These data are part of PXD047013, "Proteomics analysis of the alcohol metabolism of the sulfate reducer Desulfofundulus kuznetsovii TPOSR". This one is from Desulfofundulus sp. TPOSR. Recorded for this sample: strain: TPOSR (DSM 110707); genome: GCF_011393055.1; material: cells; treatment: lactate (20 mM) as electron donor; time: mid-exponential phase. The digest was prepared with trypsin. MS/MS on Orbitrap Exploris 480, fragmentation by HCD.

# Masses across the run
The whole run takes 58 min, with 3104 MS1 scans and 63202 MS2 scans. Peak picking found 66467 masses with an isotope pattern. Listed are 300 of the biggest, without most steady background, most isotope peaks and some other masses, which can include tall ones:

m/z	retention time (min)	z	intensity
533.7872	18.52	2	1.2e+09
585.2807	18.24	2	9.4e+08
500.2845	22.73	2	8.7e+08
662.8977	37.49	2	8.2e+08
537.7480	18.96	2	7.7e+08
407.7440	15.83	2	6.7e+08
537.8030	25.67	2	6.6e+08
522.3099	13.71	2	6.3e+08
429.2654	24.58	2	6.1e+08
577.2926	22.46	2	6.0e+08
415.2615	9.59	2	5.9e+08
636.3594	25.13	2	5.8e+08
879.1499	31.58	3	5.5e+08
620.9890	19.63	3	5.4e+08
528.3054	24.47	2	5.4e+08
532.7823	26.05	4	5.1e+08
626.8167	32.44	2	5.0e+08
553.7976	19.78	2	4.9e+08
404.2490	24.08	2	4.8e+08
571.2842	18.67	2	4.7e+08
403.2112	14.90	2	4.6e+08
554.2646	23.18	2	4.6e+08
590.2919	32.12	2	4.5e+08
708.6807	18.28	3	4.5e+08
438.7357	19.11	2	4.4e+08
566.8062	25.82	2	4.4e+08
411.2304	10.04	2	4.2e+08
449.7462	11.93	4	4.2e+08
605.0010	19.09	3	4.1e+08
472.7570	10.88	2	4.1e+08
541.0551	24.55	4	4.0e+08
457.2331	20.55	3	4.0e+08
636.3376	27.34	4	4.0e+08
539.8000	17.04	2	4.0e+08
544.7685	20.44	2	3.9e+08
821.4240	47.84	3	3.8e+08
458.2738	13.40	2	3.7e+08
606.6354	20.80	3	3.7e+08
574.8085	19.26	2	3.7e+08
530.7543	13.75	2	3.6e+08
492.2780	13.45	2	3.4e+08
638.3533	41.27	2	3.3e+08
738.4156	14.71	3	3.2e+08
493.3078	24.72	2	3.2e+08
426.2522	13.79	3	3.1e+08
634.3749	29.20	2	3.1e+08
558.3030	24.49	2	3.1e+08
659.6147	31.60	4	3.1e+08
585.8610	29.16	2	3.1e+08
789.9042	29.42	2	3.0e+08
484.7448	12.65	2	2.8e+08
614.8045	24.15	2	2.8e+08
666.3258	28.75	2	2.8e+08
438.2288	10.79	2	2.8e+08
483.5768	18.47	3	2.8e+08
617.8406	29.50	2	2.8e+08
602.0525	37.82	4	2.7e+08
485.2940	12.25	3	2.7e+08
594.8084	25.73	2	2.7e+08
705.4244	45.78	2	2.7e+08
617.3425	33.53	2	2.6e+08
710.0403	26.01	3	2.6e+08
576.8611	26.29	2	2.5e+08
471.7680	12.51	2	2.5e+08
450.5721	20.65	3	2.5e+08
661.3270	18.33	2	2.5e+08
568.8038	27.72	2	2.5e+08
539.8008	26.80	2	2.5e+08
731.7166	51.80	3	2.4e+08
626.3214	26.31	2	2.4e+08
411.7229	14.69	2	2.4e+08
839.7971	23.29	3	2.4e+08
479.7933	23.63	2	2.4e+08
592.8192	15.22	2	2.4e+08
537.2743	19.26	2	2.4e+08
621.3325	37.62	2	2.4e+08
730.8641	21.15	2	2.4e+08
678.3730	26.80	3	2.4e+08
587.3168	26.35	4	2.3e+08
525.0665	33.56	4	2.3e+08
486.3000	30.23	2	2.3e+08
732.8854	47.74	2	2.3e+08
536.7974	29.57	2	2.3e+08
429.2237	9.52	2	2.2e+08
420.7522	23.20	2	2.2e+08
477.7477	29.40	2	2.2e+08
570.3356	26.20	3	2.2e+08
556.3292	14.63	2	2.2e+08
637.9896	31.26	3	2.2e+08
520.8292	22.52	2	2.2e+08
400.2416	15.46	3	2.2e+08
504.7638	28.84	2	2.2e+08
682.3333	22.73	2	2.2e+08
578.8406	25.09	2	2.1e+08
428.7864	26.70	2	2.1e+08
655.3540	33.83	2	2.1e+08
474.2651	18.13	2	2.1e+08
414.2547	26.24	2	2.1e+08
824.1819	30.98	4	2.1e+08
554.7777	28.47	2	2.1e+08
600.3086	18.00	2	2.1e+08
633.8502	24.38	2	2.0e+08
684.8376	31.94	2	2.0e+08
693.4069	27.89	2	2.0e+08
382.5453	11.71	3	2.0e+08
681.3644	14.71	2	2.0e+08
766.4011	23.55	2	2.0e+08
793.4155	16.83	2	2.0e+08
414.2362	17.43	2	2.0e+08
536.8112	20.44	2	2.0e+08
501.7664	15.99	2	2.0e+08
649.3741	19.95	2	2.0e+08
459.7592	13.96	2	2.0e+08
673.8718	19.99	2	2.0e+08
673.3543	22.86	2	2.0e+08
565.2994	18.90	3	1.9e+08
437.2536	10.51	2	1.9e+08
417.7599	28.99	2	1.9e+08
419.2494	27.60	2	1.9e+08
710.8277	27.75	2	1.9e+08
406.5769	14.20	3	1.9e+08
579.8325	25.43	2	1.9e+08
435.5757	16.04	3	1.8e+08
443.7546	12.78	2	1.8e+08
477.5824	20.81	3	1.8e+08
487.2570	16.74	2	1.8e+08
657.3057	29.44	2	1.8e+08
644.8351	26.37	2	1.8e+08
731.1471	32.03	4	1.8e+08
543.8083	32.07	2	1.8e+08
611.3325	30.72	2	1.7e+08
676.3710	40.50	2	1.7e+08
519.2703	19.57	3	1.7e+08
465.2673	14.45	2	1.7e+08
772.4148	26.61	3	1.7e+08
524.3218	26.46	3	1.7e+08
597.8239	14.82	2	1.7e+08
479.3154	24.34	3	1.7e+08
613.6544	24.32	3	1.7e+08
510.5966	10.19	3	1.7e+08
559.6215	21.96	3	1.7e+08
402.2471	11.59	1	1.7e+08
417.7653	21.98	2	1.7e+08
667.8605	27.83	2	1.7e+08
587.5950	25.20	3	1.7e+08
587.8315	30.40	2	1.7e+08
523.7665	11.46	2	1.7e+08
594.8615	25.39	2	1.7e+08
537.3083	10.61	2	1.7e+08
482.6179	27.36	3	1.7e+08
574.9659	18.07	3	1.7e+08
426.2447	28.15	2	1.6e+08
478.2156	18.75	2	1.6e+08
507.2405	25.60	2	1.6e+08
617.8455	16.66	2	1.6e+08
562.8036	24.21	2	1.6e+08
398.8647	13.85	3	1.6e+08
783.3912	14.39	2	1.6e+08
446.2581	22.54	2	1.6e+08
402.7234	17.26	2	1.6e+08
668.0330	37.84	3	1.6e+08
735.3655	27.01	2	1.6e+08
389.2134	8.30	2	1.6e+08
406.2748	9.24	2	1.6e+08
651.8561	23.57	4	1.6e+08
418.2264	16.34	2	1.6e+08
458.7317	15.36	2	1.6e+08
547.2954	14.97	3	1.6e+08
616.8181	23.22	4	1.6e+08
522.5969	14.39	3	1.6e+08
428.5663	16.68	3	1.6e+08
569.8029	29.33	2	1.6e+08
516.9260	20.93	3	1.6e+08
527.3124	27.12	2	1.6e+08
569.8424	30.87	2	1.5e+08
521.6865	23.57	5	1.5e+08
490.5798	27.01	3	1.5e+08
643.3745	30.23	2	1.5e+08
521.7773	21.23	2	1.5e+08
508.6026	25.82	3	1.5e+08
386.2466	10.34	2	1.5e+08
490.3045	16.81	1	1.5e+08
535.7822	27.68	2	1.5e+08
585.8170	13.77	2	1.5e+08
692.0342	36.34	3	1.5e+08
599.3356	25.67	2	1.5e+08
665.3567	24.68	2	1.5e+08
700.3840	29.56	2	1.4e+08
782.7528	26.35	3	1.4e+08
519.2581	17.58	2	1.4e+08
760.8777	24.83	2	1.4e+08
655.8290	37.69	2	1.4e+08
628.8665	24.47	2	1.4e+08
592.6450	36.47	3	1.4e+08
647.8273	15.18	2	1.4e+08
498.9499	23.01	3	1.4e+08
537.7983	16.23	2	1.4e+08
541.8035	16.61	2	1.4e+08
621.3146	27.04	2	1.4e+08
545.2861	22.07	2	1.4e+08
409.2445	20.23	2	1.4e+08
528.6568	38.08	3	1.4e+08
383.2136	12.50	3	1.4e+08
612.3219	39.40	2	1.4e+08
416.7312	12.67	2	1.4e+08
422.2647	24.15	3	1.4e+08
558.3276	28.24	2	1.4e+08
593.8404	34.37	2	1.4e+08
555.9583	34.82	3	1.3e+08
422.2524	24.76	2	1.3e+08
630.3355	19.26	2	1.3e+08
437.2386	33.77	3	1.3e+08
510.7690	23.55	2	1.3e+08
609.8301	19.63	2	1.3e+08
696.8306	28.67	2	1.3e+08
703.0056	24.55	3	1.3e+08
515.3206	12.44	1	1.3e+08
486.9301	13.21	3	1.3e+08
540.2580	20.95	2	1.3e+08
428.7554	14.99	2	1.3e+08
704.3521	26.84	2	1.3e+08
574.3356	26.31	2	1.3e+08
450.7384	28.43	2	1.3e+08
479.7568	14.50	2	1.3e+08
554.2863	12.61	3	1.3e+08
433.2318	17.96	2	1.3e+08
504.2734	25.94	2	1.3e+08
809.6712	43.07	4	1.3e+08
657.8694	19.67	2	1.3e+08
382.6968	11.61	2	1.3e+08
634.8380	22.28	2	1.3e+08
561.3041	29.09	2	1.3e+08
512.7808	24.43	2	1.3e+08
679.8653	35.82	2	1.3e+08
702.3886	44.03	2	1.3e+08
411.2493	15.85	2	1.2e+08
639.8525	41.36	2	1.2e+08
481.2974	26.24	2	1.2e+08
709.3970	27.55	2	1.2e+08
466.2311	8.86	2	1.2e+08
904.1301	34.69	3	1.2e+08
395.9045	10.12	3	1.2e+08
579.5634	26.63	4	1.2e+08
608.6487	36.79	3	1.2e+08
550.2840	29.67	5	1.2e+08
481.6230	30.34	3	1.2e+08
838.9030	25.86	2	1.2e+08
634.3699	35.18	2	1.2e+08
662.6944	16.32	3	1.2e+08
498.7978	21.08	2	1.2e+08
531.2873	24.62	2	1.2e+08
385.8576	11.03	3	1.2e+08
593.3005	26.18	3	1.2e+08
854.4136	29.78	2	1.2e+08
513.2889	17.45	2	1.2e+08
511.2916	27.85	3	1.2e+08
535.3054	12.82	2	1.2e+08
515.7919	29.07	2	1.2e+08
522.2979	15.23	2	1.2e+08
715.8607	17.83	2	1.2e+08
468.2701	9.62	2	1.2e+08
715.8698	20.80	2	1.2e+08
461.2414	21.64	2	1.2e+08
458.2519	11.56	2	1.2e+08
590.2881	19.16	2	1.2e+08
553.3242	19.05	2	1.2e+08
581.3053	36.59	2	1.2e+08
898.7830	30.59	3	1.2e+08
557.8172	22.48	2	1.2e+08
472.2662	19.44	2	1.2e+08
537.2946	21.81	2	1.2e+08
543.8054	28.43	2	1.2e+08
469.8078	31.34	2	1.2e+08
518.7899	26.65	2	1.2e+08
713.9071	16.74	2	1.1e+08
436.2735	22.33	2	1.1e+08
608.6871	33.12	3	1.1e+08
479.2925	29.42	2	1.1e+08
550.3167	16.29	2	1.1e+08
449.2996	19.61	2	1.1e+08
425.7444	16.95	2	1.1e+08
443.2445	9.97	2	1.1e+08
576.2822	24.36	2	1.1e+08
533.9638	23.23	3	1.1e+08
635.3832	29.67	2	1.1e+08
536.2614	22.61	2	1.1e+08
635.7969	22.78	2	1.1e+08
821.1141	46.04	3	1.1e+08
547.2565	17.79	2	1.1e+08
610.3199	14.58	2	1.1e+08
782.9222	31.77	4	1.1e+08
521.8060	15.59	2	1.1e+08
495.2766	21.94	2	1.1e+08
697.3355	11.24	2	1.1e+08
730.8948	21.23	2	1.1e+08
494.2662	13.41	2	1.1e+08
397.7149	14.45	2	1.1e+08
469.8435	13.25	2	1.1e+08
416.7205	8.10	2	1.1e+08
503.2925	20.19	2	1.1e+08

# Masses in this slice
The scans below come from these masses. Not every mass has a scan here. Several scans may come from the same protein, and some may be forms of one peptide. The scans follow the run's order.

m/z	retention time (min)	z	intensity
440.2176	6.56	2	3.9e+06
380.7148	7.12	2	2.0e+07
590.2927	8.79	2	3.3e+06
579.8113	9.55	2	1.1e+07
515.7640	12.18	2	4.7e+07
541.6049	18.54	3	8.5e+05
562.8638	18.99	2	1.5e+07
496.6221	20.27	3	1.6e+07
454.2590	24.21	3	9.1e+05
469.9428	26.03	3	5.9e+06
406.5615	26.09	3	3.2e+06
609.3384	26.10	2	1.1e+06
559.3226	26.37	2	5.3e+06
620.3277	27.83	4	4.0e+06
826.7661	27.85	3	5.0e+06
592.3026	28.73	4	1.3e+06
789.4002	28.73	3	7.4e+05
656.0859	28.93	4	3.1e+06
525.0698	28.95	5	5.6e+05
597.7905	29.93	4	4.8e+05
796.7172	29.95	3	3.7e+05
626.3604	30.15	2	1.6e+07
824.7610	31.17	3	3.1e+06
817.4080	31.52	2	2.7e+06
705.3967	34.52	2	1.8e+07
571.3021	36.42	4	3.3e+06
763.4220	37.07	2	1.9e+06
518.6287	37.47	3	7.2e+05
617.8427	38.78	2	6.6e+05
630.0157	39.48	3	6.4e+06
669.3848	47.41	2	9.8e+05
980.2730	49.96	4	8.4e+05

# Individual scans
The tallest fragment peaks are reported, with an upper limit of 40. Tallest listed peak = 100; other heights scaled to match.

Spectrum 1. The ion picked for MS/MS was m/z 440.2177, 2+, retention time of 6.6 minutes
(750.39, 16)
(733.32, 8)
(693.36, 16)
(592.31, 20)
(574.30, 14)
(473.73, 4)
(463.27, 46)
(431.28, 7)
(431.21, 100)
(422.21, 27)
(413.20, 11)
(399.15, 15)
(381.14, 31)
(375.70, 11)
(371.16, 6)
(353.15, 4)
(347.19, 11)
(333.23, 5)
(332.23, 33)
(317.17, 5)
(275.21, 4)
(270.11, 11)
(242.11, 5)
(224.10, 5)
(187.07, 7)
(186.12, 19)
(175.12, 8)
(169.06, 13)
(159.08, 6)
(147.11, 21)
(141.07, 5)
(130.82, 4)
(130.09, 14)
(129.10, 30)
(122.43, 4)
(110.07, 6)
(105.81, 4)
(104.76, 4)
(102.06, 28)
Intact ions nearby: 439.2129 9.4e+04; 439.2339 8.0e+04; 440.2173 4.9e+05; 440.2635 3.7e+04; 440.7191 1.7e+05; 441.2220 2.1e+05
Interpreted peaks:
102.06 → a1
129.10 → y1-18
130.09 → y1-17
147.11 → y1
159.08 → a2
169.06 → b2-18
186.12 → internal GK
187.07 → b2
270.11 → b3-18
275.21 → y2
317.17 → internal MGK
332.23 → y3
347.19 → y6^2+
375.70 → y7^2+
399.15 → b4-18
431.21 → precursor-18^2+
463.27 → y4
574.30 → y5-18
592.31 → y5
693.36 → y6
733.32 → b7
750.39 → y7
Best hit: EGTEMGKK [high]
Source protein: Adenylate kinase (adk, A0A1M6DJV5, Desulfofundulus thermosubterraneus)

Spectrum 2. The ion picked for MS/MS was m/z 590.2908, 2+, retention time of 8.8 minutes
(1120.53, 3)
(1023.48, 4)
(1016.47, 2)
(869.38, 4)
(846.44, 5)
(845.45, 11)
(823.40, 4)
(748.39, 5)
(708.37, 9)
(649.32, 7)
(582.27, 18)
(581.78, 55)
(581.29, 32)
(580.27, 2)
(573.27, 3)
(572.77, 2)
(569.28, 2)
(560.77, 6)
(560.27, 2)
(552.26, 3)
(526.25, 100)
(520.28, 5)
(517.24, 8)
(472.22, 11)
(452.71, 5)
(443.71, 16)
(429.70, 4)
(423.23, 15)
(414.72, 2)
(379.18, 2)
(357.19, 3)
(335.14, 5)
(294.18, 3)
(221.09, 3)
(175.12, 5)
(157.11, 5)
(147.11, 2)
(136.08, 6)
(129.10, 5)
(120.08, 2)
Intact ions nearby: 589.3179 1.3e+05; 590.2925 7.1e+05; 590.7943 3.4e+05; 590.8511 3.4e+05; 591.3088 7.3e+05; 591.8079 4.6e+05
Interpreted peaks:
120.08 → F immonium
129.10 → y1-18
147.11 → y1
294.18 → y2
357.19 → b3
379.18 → b6^2+
423.23 → y3
443.71 → b7^2+
472.22 → b4
517.24 → b8^2+
552.26 → y4
581.29 → precursor-18^2+
581.78 → precursor-17^2+
708.37 → y5
823.40 → y6
869.38 → b7-17
1023.48 → y8
Best hit: RAEDREEFK [fairly high]
Source protein: Carbamoyl phosphate synthase large chain (carB, A0A1M6BTE4, Desulfofundulus thermosubterraneus)

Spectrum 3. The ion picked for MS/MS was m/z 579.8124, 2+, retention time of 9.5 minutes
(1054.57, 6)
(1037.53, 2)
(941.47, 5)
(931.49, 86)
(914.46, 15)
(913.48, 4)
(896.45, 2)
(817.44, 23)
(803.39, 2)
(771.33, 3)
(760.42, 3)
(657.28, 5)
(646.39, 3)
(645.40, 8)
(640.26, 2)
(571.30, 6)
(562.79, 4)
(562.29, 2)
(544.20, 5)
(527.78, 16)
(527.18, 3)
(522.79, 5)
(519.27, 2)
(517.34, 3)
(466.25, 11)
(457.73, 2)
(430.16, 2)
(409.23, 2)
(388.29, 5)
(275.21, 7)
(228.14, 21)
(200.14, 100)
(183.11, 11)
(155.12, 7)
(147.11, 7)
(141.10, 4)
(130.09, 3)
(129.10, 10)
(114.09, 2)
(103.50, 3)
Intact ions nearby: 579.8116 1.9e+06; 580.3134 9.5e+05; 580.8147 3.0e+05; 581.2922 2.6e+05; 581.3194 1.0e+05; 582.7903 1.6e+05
Interpreted peaks:
129.10 → y1-18
130.09 → y1-17
147.11 → y1
200.14 → a2
228.14 → b2
275.21 → y2
388.29 → y3
409.23 → y7^2+
430.16 → internal GDQE
457.73 → y8-17^2+
466.25 → y8^2+
517.34 → y4
522.79 → y9^2+
571.30 → precursor-17^2+
645.40 → y5
760.42 → y6
771.33 → b7
817.44 → y7
913.48 → y8-18
914.46 → y8-17
931.49 → y8
Best hit: NINGDQEIKK [high]
Source protein: Adenylate kinase (adk, A0A1M6DJV5, Desulfofundulus thermosubterraneus)

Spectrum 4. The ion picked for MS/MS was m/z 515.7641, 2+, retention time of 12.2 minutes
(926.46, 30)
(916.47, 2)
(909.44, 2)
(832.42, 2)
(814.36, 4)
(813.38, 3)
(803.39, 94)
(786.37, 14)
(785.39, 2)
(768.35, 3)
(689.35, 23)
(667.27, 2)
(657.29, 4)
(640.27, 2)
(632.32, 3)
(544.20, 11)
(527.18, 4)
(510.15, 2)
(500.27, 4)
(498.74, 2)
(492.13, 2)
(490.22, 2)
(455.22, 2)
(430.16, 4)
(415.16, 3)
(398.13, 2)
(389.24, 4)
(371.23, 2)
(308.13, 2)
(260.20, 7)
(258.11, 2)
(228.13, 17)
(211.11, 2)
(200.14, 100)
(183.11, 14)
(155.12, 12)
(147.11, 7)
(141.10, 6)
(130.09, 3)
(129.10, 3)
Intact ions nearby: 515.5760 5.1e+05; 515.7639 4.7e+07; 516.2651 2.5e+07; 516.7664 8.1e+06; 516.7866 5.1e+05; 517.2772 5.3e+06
Compared with scan 3, the neutral mass is about 128.10 Da lighter. The peaks in common include that scan's b2 and y1. Moved by the same mass: scan 3's y3 to 260.20 (y2 here), y4 to 389.24 (y3 here), y6 to 632.32 (y5 here), y7 to 689.35 (y6 here), y8 to 803.39 (y7 here).
Interpreted peaks:
129.10 → y1-18
130.09 → y1-17
147.11 → y1
200.14 → a2
211.11 → b2-17
228.13 → b2
258.11 → internal QE
260.20 → y2
371.23 → y3-18
389.24 → y3
415.16 → internal NGDQ
430.16 → internal GDQE
500.27 → y4-17
632.32 → y5
689.35 → y6
785.39 → y7-18
786.37 → y7-17
803.39 → y7
916.47 → y8
Best hit: NINGDQEIK [high]
Source protein: Adenylate kinase (adk, A0A1M6DJV5, Desulfofundulus thermosubterraneus)

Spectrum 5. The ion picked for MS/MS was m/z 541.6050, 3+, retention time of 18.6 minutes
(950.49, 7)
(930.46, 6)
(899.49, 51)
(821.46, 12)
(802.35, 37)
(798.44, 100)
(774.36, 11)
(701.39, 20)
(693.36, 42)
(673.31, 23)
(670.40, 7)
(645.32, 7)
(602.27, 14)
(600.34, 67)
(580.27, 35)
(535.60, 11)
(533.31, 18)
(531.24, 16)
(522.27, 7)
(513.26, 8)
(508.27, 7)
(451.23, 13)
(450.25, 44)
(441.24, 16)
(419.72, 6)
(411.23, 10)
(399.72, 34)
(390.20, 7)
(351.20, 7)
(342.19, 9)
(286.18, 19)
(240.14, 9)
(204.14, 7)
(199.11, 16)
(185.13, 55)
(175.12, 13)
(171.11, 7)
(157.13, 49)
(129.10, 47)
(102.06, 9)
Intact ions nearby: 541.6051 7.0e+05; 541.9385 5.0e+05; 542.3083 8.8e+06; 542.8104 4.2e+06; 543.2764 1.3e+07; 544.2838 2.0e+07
Interpreted peaks: no ion series assigned
Best hit: none found

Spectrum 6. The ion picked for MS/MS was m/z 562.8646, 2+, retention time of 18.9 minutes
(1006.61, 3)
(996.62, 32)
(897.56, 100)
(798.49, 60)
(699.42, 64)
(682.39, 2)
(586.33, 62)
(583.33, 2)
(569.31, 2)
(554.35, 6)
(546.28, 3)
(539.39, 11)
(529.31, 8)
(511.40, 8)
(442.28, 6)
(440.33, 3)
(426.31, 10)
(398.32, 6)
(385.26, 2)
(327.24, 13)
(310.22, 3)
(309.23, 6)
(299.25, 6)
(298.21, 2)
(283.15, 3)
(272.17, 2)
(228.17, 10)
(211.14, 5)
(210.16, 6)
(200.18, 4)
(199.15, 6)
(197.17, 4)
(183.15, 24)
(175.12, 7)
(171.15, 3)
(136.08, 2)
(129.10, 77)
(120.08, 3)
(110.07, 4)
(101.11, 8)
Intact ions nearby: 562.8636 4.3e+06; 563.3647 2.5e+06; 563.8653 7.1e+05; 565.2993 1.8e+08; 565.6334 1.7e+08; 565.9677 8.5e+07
Interpreted peaks:
101.11 → a1
171.15 → internal VV-28
175.12 → y1
199.15 → internal VV
200.18 → a2
210.16 → b2-18
211.14 → b2-17
228.17 → b2
298.21 → internal VVV
299.25 → a3
309.23 → b3-18
310.22 → b3-17
327.24 → b3
385.26 → y3
398.32 → a4
426.31 → b4
442.28 → y4
511.40 → a5
529.31 → y5
539.39 → b5
554.35 → precursor-17^2+
569.31 → y6-17
586.33 → y6
682.39 → y7-17
699.42 → y7
798.49 → y8
897.56 → y9
996.62 → y10
Best hit: KVVVLGSGPIR [high]
Source protein: Carbamoyl phosphate synthase large chain (carB, A0A1M6BTE4, Desulfofundulus thermosubterraneus)

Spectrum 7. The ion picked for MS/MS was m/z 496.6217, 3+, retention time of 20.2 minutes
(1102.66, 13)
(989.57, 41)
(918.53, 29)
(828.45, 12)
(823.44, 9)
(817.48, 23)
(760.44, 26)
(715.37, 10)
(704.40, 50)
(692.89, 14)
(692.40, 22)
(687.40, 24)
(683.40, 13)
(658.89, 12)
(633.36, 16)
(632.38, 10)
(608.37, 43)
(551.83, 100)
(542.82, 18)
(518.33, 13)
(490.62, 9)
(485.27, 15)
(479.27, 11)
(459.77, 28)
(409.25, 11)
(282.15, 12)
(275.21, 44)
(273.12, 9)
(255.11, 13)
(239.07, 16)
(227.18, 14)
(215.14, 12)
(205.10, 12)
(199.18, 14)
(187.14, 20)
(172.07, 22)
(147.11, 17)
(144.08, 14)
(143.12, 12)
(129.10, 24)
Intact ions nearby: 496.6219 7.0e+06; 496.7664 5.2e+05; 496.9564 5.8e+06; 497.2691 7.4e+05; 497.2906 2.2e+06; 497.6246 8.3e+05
Interpreted peaks:
129.10 → y1-18
144.08 → a2
147.11 → y1
172.07 → b2
187.14 → internal TI-28
199.18 → internal IL-28
215.14 → internal TI
227.18 → internal IL
255.11 → b3-18
273.12 → b3
275.21 → y2
409.25 → y7^2+
459.77 → y8^2+
490.62 → precursor-18^3+
518.33 → y4
542.82 → y10-18^2+
551.83 → y10^2+
608.37 → y11^2+
633.36 → y5
658.89 → y12^2+
687.40 → y13^2+
704.40 → y6
817.48 → y7
918.53 → y8
989.57 → y9
1102.66 → y10
Best hit: NGTILATIADKDKK [high]
Source protein: Carbamoyl phosphate synthase large chain (carB, A0A1M6BTE4, Desulfofundulus thermosubterraneus)

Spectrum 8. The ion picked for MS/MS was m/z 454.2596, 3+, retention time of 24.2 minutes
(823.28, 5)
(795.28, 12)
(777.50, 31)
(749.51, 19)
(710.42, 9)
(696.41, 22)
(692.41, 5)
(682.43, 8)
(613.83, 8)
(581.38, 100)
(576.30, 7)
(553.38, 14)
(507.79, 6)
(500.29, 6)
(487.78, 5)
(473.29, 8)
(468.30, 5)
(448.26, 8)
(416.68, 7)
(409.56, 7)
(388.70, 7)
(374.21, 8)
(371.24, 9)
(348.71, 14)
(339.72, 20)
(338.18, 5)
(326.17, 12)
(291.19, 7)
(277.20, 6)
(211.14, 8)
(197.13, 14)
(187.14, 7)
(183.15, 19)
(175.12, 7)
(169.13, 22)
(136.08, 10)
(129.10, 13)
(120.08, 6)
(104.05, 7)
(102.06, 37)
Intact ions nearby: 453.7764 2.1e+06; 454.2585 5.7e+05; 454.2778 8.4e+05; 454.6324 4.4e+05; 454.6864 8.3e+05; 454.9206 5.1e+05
Interpreted peaks:
129.10 → y1-18
487.78 → y9^2+
576.30 → y5
Best hit: NGTILATIADKDK isolated at M+1 [low]
Source protein: Carbamoyl phosphate synthase large chain (carB, A0A1M6BTE4, Desulfofundulus thermosubterraneus), if the peptide is right

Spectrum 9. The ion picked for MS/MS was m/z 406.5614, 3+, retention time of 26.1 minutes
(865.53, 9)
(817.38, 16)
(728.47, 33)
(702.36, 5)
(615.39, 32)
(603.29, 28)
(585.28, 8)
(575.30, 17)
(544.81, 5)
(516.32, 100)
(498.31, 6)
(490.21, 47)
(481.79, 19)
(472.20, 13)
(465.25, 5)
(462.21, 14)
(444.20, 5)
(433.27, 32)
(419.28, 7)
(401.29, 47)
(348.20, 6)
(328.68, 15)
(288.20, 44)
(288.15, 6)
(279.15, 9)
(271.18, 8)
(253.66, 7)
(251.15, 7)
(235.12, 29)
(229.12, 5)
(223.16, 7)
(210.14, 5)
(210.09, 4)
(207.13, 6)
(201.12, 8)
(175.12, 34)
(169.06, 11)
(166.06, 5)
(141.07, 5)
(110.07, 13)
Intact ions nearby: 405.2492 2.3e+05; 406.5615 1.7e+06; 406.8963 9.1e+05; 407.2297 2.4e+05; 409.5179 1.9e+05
Interpreted peaks:
110.07 → H immonium
141.07 → a2
169.06 → b2
175.12 → y1
201.12 → internal DL-28
207.13 → internal PH-28
223.16 → internal HI-28
229.12 → internal DL
235.12 → internal PH
251.15 → internal HI
271.18 → y2-17
288.20 → y2
348.20 → internal PHI
401.29 → y3
433.27 → y7^2+
462.21 → a5
465.25 → internal HIVD
472.20 → b5-18
481.79 → y8^2+
490.21 → b5
498.31 → y4-18
516.32 → y4
544.81 → y10-18^2+
575.30 → a6
585.28 → b6-18
603.29 → b6
615.39 → y5
702.36 → b7
728.47 → y6
817.38 → b8
865.53 → y7
Best hit: [Glu->pyro-Glu]-EGSPHIVDLIR [medium]
Source protein: Carbamoyl phosphate synthase large chain (carB, A0A1M6BTE4, Desulfofundulus thermosubterraneus), if the peptide is right

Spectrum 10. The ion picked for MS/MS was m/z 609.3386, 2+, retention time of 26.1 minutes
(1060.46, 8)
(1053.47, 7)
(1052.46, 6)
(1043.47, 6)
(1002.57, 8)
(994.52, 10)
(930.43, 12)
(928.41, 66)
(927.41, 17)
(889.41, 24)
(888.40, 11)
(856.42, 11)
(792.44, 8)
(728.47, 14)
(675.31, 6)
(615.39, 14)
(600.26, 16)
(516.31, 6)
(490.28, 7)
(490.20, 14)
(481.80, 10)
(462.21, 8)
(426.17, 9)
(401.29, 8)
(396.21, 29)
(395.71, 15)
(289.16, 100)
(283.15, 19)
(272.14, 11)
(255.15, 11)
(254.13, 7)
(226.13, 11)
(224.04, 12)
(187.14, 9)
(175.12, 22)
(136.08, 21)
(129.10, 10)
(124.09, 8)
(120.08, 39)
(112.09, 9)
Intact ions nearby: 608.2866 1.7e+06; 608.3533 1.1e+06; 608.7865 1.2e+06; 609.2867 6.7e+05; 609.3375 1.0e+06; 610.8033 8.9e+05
Interpreted peaks:
112.09 → R-17 immonium
175.12 → y1
401.29 → y3
462.21 → a5
481.80 → y8^2+
490.20 → b5
516.31 → y4
615.39 → y5
728.47 → y6
Best hit: [Glu->pyro-Glu]-EGSPHIVDLIR [very low]
Source protein: Carbamoyl phosphate synthase large chain (carB, A0A1M6BTE4, Desulfofundulus thermosubterraneus), if the peptide is right

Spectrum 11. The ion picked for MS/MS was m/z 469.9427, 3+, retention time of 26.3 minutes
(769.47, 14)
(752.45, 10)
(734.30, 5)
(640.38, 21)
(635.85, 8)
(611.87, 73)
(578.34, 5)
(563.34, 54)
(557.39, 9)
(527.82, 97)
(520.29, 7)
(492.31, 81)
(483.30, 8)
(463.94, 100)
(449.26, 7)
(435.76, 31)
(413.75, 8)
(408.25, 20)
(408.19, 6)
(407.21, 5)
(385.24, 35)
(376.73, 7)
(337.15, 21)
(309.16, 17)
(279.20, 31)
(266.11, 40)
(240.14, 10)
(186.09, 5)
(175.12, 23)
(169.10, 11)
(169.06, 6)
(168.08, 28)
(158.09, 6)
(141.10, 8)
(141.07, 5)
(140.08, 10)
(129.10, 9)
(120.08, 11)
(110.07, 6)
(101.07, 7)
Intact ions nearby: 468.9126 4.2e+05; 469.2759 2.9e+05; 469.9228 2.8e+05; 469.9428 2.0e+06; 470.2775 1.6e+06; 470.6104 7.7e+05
Interpreted peaks:
101.07 → a1
141.10 → internal PA-28
158.09 → a2
168.08 → b2-18
169.06 → b2-17
169.10 → internal PA
175.12 → y1
186.09 → b2
240.14 → internal PAA
266.11 → b3-17
279.20 → y4^2+
337.15 → b4-17
376.73 → y6-17^2+
385.24 → y6^2+
407.21 → b5-18
408.19 → b5-17
408.25 → y11^3+
435.76 → y7^2+
463.94 → precursor-18^3+
483.30 → y8-18^2+
492.31 → y8^2+
520.29 → b6-18
527.82 → y9^2+
557.39 → y4
563.34 → y10^2+
611.87 → y11^2+
640.38 → y12^2+
752.45 → y6-17
769.47 → y6
Best hit: QGPAALTPDLLRR [high]
Source protein: Carbamoyl phosphate synthase large chain (carB, A0A1M6BTE4, Desulfofundulus thermosubterraneus)

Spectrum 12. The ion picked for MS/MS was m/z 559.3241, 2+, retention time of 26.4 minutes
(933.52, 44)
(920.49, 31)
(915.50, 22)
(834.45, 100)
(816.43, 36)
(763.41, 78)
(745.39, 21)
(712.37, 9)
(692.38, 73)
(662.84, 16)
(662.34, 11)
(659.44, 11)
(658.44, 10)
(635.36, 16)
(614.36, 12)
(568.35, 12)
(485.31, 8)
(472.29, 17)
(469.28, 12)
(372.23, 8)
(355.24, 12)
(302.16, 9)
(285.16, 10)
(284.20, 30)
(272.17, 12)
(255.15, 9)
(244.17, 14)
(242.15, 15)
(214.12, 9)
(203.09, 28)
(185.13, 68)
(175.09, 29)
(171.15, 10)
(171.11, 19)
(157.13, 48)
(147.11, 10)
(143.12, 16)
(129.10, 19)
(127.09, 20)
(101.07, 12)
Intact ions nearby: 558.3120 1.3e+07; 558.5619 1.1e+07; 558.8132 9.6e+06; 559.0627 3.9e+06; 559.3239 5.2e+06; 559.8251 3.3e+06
Interpreted peaks:
143.12 → internal VA-28
157.13 → a2
171.11 → internal VA
185.13 → b2
242.15 → internal VAA
255.15 → y2-17
272.17 → y2
284.20 → b3
355.24 → b4
472.29 → y4
635.36 → y5
692.38 → y6
763.41 → y7
834.45 → y8
933.52 → y9
Best hit: ALVAAGYSIPR [high]
Source protein: Carbamoyl phosphate synthase large chain (carB, A0A1M6BTE4, Desulfofundulus thermosubterraneus)
Likely interfering peptide: AMVAMELGAPK, charge 2, m/z 559.29; its peaks: y1 147.11, b2 203.09, y2 244.17, b3 302.16, y4 372.23, y5 485.31, y7 745.39, y8 816.43, y9 915.50

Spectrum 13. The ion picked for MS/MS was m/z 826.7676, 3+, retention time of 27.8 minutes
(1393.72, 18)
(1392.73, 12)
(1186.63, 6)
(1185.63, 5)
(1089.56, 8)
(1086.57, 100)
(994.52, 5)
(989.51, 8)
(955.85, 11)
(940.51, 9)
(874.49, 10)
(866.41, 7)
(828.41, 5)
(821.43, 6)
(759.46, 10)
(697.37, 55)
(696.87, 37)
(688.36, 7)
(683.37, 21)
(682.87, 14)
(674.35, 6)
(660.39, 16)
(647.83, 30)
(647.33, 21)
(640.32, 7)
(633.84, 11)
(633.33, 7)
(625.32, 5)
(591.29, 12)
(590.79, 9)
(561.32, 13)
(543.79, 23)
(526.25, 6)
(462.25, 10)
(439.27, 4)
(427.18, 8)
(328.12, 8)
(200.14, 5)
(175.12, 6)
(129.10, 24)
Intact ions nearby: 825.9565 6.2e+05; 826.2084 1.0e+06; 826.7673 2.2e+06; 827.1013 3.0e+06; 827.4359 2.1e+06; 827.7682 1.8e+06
Interpreted peaks:
175.12 → y1
200.14 → b2
328.12 → internal PDD
427.18 → internal VPDD
439.27 → b4-18
462.25 → y4
526.25 → internal PDDVV
543.79 → y10^2+
561.32 → y5
590.79 → b10^2+
591.29 → b10^2+ 13C
625.32 → internal PDDVVV
647.33 → b11^2+
647.83 → b11^2+ 13C
660.39 → y6
688.36 → b12-17^2+
696.87 → b12^2+
697.37 → b12^2+ 13C
759.46 → y7
866.41 → b7
874.49 → y8
989.51 → y9
1086.57 → y10
1185.63 → y11
1186.63 → y11 13C
1392.73 → b12
1393.72 → b12 13C
Best hit: KAKEYMDKGELVPDDVVVGMVR [high]
Source protein: Adenylate kinase (adk, A0A1M6DJV5, Desulfofundulus thermosubterraneus)

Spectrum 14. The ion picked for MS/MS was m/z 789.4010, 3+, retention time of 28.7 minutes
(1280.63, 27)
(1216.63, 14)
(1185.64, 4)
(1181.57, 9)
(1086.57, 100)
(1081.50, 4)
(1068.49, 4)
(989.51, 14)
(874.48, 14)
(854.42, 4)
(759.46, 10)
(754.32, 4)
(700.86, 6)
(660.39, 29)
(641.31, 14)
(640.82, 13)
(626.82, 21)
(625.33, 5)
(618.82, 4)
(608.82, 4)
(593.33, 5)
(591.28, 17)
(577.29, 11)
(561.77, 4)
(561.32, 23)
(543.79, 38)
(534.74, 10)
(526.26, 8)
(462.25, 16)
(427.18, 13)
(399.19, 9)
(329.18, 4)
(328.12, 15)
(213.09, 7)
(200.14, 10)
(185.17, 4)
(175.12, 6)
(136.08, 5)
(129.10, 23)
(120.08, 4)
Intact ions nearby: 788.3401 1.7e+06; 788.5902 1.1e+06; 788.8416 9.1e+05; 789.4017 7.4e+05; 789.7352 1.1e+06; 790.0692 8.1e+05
Against scan 13, this peptide measures about 112.10 Da lighter. The peaks in common include that scan's y5, y6, y7, y8, y9, y10, y10^2+ and y11. Moved by the same mass, divided by the ion's charge: that scan's b7 to 754.32 (b6 here), b10^2+ to 534.74 (b9^2+ here), b11^2+ to 591.28 (b10^2+ here), b12 to 1280.63 (b11 here), b12^2+ to 640.82 (b11^2+ here).
Interpreted peaks:
136.08 → Y immonium
175.12 → y1
200.14 → b2
213.09 → internal PD
328.12 → internal PDD
329.18 → b3
427.18 → internal VPDD
462.25 → y4
526.26 → internal PDDVV
534.74 → b9^2+
543.79 → y10^2+
561.32 → y5
591.28 → b10^2+
593.33 → y11^2+
625.33 → internal PDDVVV
640.82 → b11^2+
660.39 → y6
754.32 → b6
759.46 → y7
874.48 → y8
989.51 → y9
1068.49 → b9
1086.57 → y10
1181.57 → b10
1185.64 → y11
1216.63 → b11-64
1280.63 → b11
Best hit: AKEYM[Oxidation]DKGELVPDDVVVGMVR [high]
Source protein: Adenylate kinase (adk, A0A1M6DJV5, Desulfofundulus thermosubterraneus)

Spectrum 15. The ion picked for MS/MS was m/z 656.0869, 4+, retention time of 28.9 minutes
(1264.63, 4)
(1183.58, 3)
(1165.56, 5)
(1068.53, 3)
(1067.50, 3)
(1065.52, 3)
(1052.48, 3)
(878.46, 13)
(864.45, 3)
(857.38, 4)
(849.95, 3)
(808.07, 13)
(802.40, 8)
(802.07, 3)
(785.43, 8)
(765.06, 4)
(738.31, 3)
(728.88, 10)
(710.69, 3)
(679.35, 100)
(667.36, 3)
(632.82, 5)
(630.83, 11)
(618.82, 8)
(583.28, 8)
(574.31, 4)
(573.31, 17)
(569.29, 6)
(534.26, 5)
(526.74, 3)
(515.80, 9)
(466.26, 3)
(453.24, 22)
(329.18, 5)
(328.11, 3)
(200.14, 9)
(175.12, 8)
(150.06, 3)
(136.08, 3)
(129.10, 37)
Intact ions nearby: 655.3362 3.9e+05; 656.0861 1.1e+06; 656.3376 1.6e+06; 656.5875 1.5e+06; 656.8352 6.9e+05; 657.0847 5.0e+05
Relative to scan 14, this peptide measures about 255.14 Da heavier. Recurring here: scan 14's b2, b3 and y1.
Interpreted peaks:
136.08 → Y immonium
175.12 → y1
200.14 → b2
328.11 → internal PDD
329.18 → b3
453.24 → y12^3+
466.26 → y8^2+
515.80 → y9^2+
526.74 → b9^2+
573.31 → y10^2+
583.28 → b10^2+
630.83 → y11^2+
632.82 → b11^2+
679.35 → y12^2+
710.69 → y19^3+
728.88 → y13^2+
738.31 → b6
785.43 → y14^2+
808.07 → y21^3+
849.95 → y15^2+
878.46 → y16^2+
1052.48 → b9
1165.56 → b10
1264.63 → b11
Best hit: AKEYMDKGELVPDDVVVGMVRDR [high]
Source protein: Adenylate kinase (adk, A0A1M6DJV5, Desulfofundulus thermosubterraneus)

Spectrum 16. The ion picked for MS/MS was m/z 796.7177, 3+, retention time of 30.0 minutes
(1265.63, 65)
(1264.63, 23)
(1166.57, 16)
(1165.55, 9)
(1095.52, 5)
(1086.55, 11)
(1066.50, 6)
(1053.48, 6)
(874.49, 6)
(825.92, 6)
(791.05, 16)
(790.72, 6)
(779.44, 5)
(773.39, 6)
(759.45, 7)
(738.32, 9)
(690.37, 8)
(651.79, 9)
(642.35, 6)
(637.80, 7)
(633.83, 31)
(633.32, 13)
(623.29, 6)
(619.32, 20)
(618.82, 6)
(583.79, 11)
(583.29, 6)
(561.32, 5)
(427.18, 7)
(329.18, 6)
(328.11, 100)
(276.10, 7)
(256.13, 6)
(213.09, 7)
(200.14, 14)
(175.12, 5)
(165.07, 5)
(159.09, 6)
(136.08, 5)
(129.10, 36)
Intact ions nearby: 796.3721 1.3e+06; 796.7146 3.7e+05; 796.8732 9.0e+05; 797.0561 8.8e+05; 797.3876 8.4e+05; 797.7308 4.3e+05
Relative to scan 14, the neutral mass is about 21.95 Da heavier. Shared peaks include scan 14's b2, b3, y1, y5, y7 and y8.
Interpreted peaks:
136.08 → Y immonium
175.12 → y1
200.14 → b2
329.18 → b3
561.32 → y5
583.29 → b10^2+
623.29 → b5
738.32 → b6
759.45 → y7
790.72 → precursor-18^3+
791.05 → precursor-17^3+
825.92 → y15^2+
874.49 → y8
1165.55 → b10
1264.63 → b11
Best hit: AKEYMDKGELVPDDVVVGMVR + a calcium ion in place of two protons (+37.947 Da) (site open) [fairly high]
Source protein: Adenylate kinase (adk, A0A1M6DJV5, Desulfofundulus thermosubterraneus)

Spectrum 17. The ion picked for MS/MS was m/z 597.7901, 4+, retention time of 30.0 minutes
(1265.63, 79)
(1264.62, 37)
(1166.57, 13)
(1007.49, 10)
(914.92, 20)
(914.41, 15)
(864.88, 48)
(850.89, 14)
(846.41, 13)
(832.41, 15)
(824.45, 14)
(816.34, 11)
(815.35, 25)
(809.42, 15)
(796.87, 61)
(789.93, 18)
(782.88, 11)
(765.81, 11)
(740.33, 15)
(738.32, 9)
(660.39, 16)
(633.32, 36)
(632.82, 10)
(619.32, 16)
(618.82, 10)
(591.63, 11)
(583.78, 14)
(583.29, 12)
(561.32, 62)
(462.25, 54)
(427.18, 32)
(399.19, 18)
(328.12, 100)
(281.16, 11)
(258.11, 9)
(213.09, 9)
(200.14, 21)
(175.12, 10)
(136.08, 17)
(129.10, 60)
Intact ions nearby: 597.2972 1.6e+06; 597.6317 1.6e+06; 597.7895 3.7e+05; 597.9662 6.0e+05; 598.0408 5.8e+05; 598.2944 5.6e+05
Interpreted peaks:
136.08 → Y immonium
175.12 → y1
200.14 → b2
281.16 → y5^2+
462.25 → y4
561.32 → y5
632.82 → b11^2+
660.39 → y6
738.32 → b6
815.35 → b14^2+
864.88 → b15^2+
914.41 → b16^2+
914.92 → b16^2+ 13C
1264.62 → b11
Best hit: AKEYMDKGELVPDDVVVGMVR + a calcium ion in place of two protons (+37.947 Da) (site open) [low]
Source protein: Adenylate kinase (adk, A0A1M6DJV5, Desulfofundulus thermosubterraneus), if the peptide is right

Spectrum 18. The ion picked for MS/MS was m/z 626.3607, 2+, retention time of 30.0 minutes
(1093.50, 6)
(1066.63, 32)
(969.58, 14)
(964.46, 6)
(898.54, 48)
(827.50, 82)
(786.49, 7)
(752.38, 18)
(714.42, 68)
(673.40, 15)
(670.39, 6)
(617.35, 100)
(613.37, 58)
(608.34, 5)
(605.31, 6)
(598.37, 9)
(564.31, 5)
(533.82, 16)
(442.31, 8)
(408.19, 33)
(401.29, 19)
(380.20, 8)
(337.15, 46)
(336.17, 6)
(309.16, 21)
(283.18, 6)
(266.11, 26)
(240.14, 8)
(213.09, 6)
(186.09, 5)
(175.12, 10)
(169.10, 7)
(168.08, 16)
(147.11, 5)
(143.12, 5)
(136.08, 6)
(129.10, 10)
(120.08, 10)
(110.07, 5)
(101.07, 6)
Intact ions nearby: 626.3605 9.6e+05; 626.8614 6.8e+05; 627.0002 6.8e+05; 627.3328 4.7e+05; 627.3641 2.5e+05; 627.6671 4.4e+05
Relative to scan 11, the neutral mass is about 156.10 Da lighter. The peaks in common include that scan's b2 and y1. Shifted by that mass, divided by the ion's charge: that scan's y4 to 401.29 (y3 here), y6 to 613.37 (y5 here), y11^2+ to 533.82 (y10^2+ here).
Interpreted peaks:
101.07 → a1
168.08 → b2-18
169.10 → internal PA
175.12 → y1
186.09 → b2
213.09 → internal PD
240.14 → internal PAA
266.11 → b3-17
336.17 → b4-18
337.15 → b4-17
401.29 → y3
408.19 → b5-17
533.82 → y10^2+
613.37 → y5
617.35 → precursor-18^2+
714.42 → y6
827.50 → y7
898.54 → y8
969.58 → y9
1066.63 → y10
Best hit: QGPAALTPDLLR [high]
Source protein: Carbamoyl phosphate synthase large chain (carB, A0A1M6BTE4, Desulfofundulus thermosubterraneus)
Likely interfering peptide: GYRDLFPDELAARVEK, charge 3, m/z 627.00; its peaks: y1 147.11, b5 605.31, y6 673.40, b6 752.38, b8 964.46, b9 1093.50

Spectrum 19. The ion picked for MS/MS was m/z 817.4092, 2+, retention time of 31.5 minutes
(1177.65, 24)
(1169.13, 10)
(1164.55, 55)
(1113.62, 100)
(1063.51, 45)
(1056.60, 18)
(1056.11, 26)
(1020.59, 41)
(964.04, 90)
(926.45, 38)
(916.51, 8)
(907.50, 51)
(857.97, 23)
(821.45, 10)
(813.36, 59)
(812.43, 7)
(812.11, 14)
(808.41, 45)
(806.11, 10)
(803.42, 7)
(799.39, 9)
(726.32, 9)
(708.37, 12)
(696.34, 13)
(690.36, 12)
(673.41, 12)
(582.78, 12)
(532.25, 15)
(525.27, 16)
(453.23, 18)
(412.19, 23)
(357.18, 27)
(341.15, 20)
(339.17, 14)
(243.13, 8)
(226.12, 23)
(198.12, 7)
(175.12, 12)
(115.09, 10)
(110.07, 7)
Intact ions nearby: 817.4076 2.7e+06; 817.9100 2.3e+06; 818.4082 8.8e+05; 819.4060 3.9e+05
Interpreted peaks: no ion series assigned
Best hit: no reliable match

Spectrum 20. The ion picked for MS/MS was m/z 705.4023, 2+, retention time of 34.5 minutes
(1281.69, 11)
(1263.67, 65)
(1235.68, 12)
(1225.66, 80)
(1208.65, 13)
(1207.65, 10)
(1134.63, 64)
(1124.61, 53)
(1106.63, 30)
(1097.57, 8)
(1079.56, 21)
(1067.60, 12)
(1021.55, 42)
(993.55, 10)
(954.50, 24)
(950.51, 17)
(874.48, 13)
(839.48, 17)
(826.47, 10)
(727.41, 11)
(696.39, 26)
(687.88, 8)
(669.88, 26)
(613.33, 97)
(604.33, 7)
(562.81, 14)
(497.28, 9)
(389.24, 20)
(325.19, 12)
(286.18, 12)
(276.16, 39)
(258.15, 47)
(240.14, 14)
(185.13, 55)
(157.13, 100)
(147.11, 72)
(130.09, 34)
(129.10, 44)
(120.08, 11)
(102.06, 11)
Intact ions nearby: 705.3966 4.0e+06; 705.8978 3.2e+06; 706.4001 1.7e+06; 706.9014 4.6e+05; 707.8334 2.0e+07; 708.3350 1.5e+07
Interpreted peaks: no ion series assigned
Best hit: no peptide assigned

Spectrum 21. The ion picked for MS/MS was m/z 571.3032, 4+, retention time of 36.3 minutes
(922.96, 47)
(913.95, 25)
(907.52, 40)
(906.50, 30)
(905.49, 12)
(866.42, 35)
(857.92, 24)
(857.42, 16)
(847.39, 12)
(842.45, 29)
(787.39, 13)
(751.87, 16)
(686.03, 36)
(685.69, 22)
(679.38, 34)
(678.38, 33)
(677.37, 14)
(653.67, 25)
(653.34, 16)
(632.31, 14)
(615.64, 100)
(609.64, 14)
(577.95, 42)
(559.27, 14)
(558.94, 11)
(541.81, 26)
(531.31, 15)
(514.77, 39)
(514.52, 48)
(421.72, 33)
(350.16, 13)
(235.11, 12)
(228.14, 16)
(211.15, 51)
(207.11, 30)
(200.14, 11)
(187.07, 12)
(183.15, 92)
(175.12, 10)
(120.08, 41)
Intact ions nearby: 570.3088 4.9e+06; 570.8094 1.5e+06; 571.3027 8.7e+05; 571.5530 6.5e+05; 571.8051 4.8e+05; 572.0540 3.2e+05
Interpreted peaks:
175.12 → y1
558.94 → y14^3+
577.95 → y15^3+
615.64 → y16^3+
751.87 → y12^2+
787.39 → y13^2+
857.42 → y15-18^2+
857.92 → y15-17^2+
866.42 → y15^2+
913.95 → y16-18^2+
922.96 → y16^2+
Best hit: AGIPVLGTAVEDIDRAEDRER [fairly high]
Source protein: a variant or close relative of Carbamoyl phosphate synthase large chain (carB, A0A1M6BTE4, Desulfofundulus thermosubterraneus)

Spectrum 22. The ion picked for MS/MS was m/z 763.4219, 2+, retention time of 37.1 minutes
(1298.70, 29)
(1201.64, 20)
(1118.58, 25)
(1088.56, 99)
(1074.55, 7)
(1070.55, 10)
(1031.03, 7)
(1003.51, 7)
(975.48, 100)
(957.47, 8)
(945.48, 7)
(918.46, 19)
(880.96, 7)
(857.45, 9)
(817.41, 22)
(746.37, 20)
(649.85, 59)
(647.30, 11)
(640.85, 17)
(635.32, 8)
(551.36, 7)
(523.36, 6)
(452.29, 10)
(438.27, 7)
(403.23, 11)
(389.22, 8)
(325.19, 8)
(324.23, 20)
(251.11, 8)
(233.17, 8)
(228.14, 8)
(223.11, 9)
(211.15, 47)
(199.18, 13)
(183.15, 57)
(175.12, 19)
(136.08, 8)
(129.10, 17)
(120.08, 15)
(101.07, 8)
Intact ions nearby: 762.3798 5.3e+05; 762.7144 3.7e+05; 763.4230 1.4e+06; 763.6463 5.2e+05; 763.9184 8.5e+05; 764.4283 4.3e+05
Interpreted peaks:
101.07 → a2
175.12 → y1
183.15 → internal IP-28
211.15 → internal IP
403.23 → y3
438.27 → b5
523.36 → a6
551.36 → b6
647.30 → y5
746.37 → y6
817.41 → y7
918.46 → y8
957.47 → y9-18
975.48 → y9
1070.55 → y10-18
1088.56 → y10
Best hit: AGIPVLGTAVEDIDR [high]
Source protein: a variant or close relative of Carbamoyl phosphate synthase large chain (carB, A0A1M6BTE4, Desulfofundulus thermosubterraneus)

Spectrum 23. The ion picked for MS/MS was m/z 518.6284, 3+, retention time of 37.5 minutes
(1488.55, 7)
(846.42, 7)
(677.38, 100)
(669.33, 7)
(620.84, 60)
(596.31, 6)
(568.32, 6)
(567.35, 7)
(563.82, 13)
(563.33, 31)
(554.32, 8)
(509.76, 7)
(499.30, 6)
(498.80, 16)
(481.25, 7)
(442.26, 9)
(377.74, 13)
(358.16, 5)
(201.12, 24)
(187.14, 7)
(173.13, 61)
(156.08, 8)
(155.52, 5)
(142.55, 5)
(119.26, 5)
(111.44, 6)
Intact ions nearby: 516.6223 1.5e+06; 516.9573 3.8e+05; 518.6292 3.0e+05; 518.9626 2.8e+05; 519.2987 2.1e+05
Interpreted peaks:
173.13 → a2
201.12 → b2
358.16 → internal LDE
377.74 → y7^2+
442.26 → y8^2+
498.80 → y9^2+
554.32 → y10-18^2+
563.33 → y10^2+
620.84 → y11^2+
677.38 → y12^2+
Best hit: SLLDEIEGIGPVRR [fairly high]
Source protein: UvrABC system protein C (uvrC, A0A1M6C3B0, Desulfofundulus thermosubterraneus)

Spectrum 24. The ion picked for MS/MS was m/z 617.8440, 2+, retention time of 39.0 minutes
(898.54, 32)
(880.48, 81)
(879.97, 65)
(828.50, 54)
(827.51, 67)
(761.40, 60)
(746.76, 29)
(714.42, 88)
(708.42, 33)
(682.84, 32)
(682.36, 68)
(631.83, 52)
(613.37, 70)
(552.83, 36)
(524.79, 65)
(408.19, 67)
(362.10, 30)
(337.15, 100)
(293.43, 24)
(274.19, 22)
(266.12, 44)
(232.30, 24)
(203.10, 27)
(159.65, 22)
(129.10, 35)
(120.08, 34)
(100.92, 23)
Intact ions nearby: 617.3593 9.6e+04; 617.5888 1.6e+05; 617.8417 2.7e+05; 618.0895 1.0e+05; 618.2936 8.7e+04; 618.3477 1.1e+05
Relative to scan 18, the neutral mass is about 17.03 Da lighter. Recurring here: that scan's y5, y6, y7 and y8.
Interpreted peaks:
266.12 → b3
337.15 → b4
408.19 → b5
613.37 → y5
714.42 → y6
827.51 → y7
898.54 → y8
Best hit: [Gln->pyro-Glu]-QGPAALTPDLLR [fairly high]
Source protein: Carbamoyl phosphate synthase large chain (carB, A0A1M6BTE4, Desulfofundulus thermosubterraneus)

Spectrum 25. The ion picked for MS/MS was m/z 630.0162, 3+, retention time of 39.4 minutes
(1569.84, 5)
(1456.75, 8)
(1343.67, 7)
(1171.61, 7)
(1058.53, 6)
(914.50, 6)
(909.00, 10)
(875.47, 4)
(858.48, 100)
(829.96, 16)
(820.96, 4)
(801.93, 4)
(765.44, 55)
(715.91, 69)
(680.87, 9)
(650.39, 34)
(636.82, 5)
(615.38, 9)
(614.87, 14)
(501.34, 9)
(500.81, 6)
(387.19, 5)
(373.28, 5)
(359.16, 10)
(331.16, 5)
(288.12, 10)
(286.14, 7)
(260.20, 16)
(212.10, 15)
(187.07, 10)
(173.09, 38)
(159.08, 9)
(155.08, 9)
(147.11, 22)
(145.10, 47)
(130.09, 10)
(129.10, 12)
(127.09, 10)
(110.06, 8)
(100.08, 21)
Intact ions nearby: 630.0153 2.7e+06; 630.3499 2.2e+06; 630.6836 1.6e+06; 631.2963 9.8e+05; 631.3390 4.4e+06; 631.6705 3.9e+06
Interpreted peaks:
129.10 → y1-18
130.09 → y1-17
145.10 → a2
147.11 → y1
155.08 → b2-18
159.08 → internal TG
173.09 → b2
187.07 → internal GE
212.10 → b3-18
260.20 → y2
286.14 → internal GEV
288.12 → internal TGE
331.16 → a4
359.16 → b4
373.28 → y3
387.19 → internal TGEV
500.81 → y9^2+
501.34 → y5
614.87 → y11^2+
650.39 → y12^2+
715.91 → y13^2+
765.44 → y14^2+
820.96 → y15-18^2+
829.96 → y15^2+
858.48 → y16^2+
909.00 → y17^2+
Best hit: ATGEVMAIDRTLEGALLK [high]
Source protein: Carbamoyl phosphate synthase large chain (carB, A0A1M6BTE4, Desulfofundulus thermosubterraneus)

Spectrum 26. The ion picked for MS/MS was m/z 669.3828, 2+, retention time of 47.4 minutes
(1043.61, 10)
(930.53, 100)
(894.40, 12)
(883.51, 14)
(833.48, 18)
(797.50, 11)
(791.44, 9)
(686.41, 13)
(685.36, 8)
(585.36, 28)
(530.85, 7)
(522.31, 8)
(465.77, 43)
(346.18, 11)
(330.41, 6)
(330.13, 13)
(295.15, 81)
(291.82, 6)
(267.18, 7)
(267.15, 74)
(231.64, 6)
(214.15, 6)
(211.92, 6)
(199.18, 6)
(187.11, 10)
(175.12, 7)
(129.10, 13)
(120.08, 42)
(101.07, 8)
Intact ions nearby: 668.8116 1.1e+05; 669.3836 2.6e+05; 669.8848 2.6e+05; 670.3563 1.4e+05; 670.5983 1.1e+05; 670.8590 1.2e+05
Interpreted peaks:
120.08 → F immonium
129.10 → y1-18
267.15 → a2
295.15 → b2
346.18 → internal PFT
465.77 → y8^2+
522.31 → y9^2+
585.36 → y5
686.41 → y6
833.48 → y7
930.53 → y8
1043.61 → y9
Best hit: FFLPFTPELVK [high]
Source protein: 4Fe-4S ferredoxin-type domain-containing protein (SAMN02745219_02390, A0A1M6IPT0, Desulfofundulus thermosubterraneus)

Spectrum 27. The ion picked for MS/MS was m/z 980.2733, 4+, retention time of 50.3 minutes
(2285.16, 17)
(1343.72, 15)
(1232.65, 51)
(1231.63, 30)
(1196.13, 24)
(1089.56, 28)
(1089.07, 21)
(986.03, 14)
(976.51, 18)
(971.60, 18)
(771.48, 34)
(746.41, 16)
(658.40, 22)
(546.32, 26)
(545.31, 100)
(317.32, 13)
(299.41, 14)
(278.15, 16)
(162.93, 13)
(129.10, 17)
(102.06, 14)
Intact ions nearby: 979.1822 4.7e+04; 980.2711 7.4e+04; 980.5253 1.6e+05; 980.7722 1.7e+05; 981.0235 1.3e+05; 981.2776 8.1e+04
Interpreted peaks:
102.06 → E immonium
129.10 → y1-18
278.15 → y2
545.31 → y5
658.40 → y6
746.41 → b13^2+
771.48 → y7
971.60 → y9
1089.07 → b19^2+
1196.13 → b21^2+
1231.63 → b22^2+
1343.72 → y13
Best hit: VTPEHPVLVDKYLQGEELEVDAIADGETVLIPGIMK [fairly high]
Source protein: Carbamoyl phosphate synthase large chain (carB, A0A1M6BTE4, Desulfofundulus thermosubterraneus)

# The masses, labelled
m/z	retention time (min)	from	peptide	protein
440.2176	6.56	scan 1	EGTEMGKK	adk
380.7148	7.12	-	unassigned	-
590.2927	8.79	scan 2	RAEDREEFK	carB
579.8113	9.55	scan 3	NINGDQEIKK	adk
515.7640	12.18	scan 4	NINGDQEIK	adk
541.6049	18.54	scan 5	unassigned	-
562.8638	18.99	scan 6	KVVVLGSGPIR	carB
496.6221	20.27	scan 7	NGTILATIADKDKK	carB
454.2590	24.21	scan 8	NGTILATIADKDK isolated at M+1 (uncertain)	carB, if the peptide is right
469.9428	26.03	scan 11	QGPAALTPDLLRR	carB
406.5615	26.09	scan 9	[Glu->pyro-Glu]-EGSPHIVDLIR (uncertain)	carB, if the peptide is right
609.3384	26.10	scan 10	[Glu->pyro-Glu]-EGSPHIVDLIR (only a guess)	carB, if the peptide is right
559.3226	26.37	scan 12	ALVAAGYSIPR	carB
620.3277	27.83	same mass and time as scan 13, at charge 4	KAKEYMDKGELVPDDVVVGMVR	adk
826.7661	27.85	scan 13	KAKEYMDKGELVPDDVVVGMVR	adk
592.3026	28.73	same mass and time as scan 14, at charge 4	AKEYM[Oxidation]DKGELVPDDVVVGMVR	adk
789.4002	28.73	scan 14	AKEYM[Oxidation]DKGELVPDDVVVGMVR	adk
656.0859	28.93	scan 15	AKEYMDKGELVPDDVVVGMVRDR	adk
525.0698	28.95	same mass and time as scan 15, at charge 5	AKEYMDKGELVPDDVVVGMVRDR	adk
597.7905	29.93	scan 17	AKEYMDKGELVPDDVVVGMVR + a calcium ion in place of two protons (+37.947 Da) (site open) (only a guess)	adk, if the peptide is right
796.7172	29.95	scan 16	AKEYMDKGELVPDDVVVGMVR, carrying a calcium ion in place of two protons (+37.947 Da) at an undetermined site	adk
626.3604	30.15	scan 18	QGPAALTPDLLR	carB
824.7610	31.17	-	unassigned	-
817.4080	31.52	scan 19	unassigned	-
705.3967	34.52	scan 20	unassigned	-
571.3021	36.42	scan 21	AGIPVLGTAVEDIDRAEDRER	a variant or close relative of carB
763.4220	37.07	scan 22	AGIPVLGTAVEDIDR	a variant or close relative of carB
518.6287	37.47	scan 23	SLLDEIEGIGPVRR	uvrC
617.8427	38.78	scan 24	[Gln->pyro-Glu]-QGPAALTPDLLR	carB
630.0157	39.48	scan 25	ATGEVMAIDRTLEGALLK	carB
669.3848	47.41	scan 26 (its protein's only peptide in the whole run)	FFLPFTPELVK	4Fe-4S ferredoxin-type domain-containing protein (A0A1M6IPT0) (rests on one peptide)
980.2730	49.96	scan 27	VTPEHPVLVDKYLQGEELEVDAIADGETVLIPGIMK	carB

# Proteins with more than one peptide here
- Scans 1, 3, 4, 13, 14, 15 and 16: 6 peptides of Adenylate kinase (adk, A0A1M6DJV5, Desulfofundulus thermosubterraneus). These scans cover residues 41-71 and 194-203 of its 213 residues. Scan 17 may belong here too.
- Scans 2, 6, 7, 11, 12, 18, 21, 22, 24, 25 and 27: 10 peptides of Carbamoyl phosphate synthase large chain (carB, A0A1M6BTE4, Desulfofundulus thermosubterraneus) or of its close relatives. Scans 8, 9 and 10 may belong here too.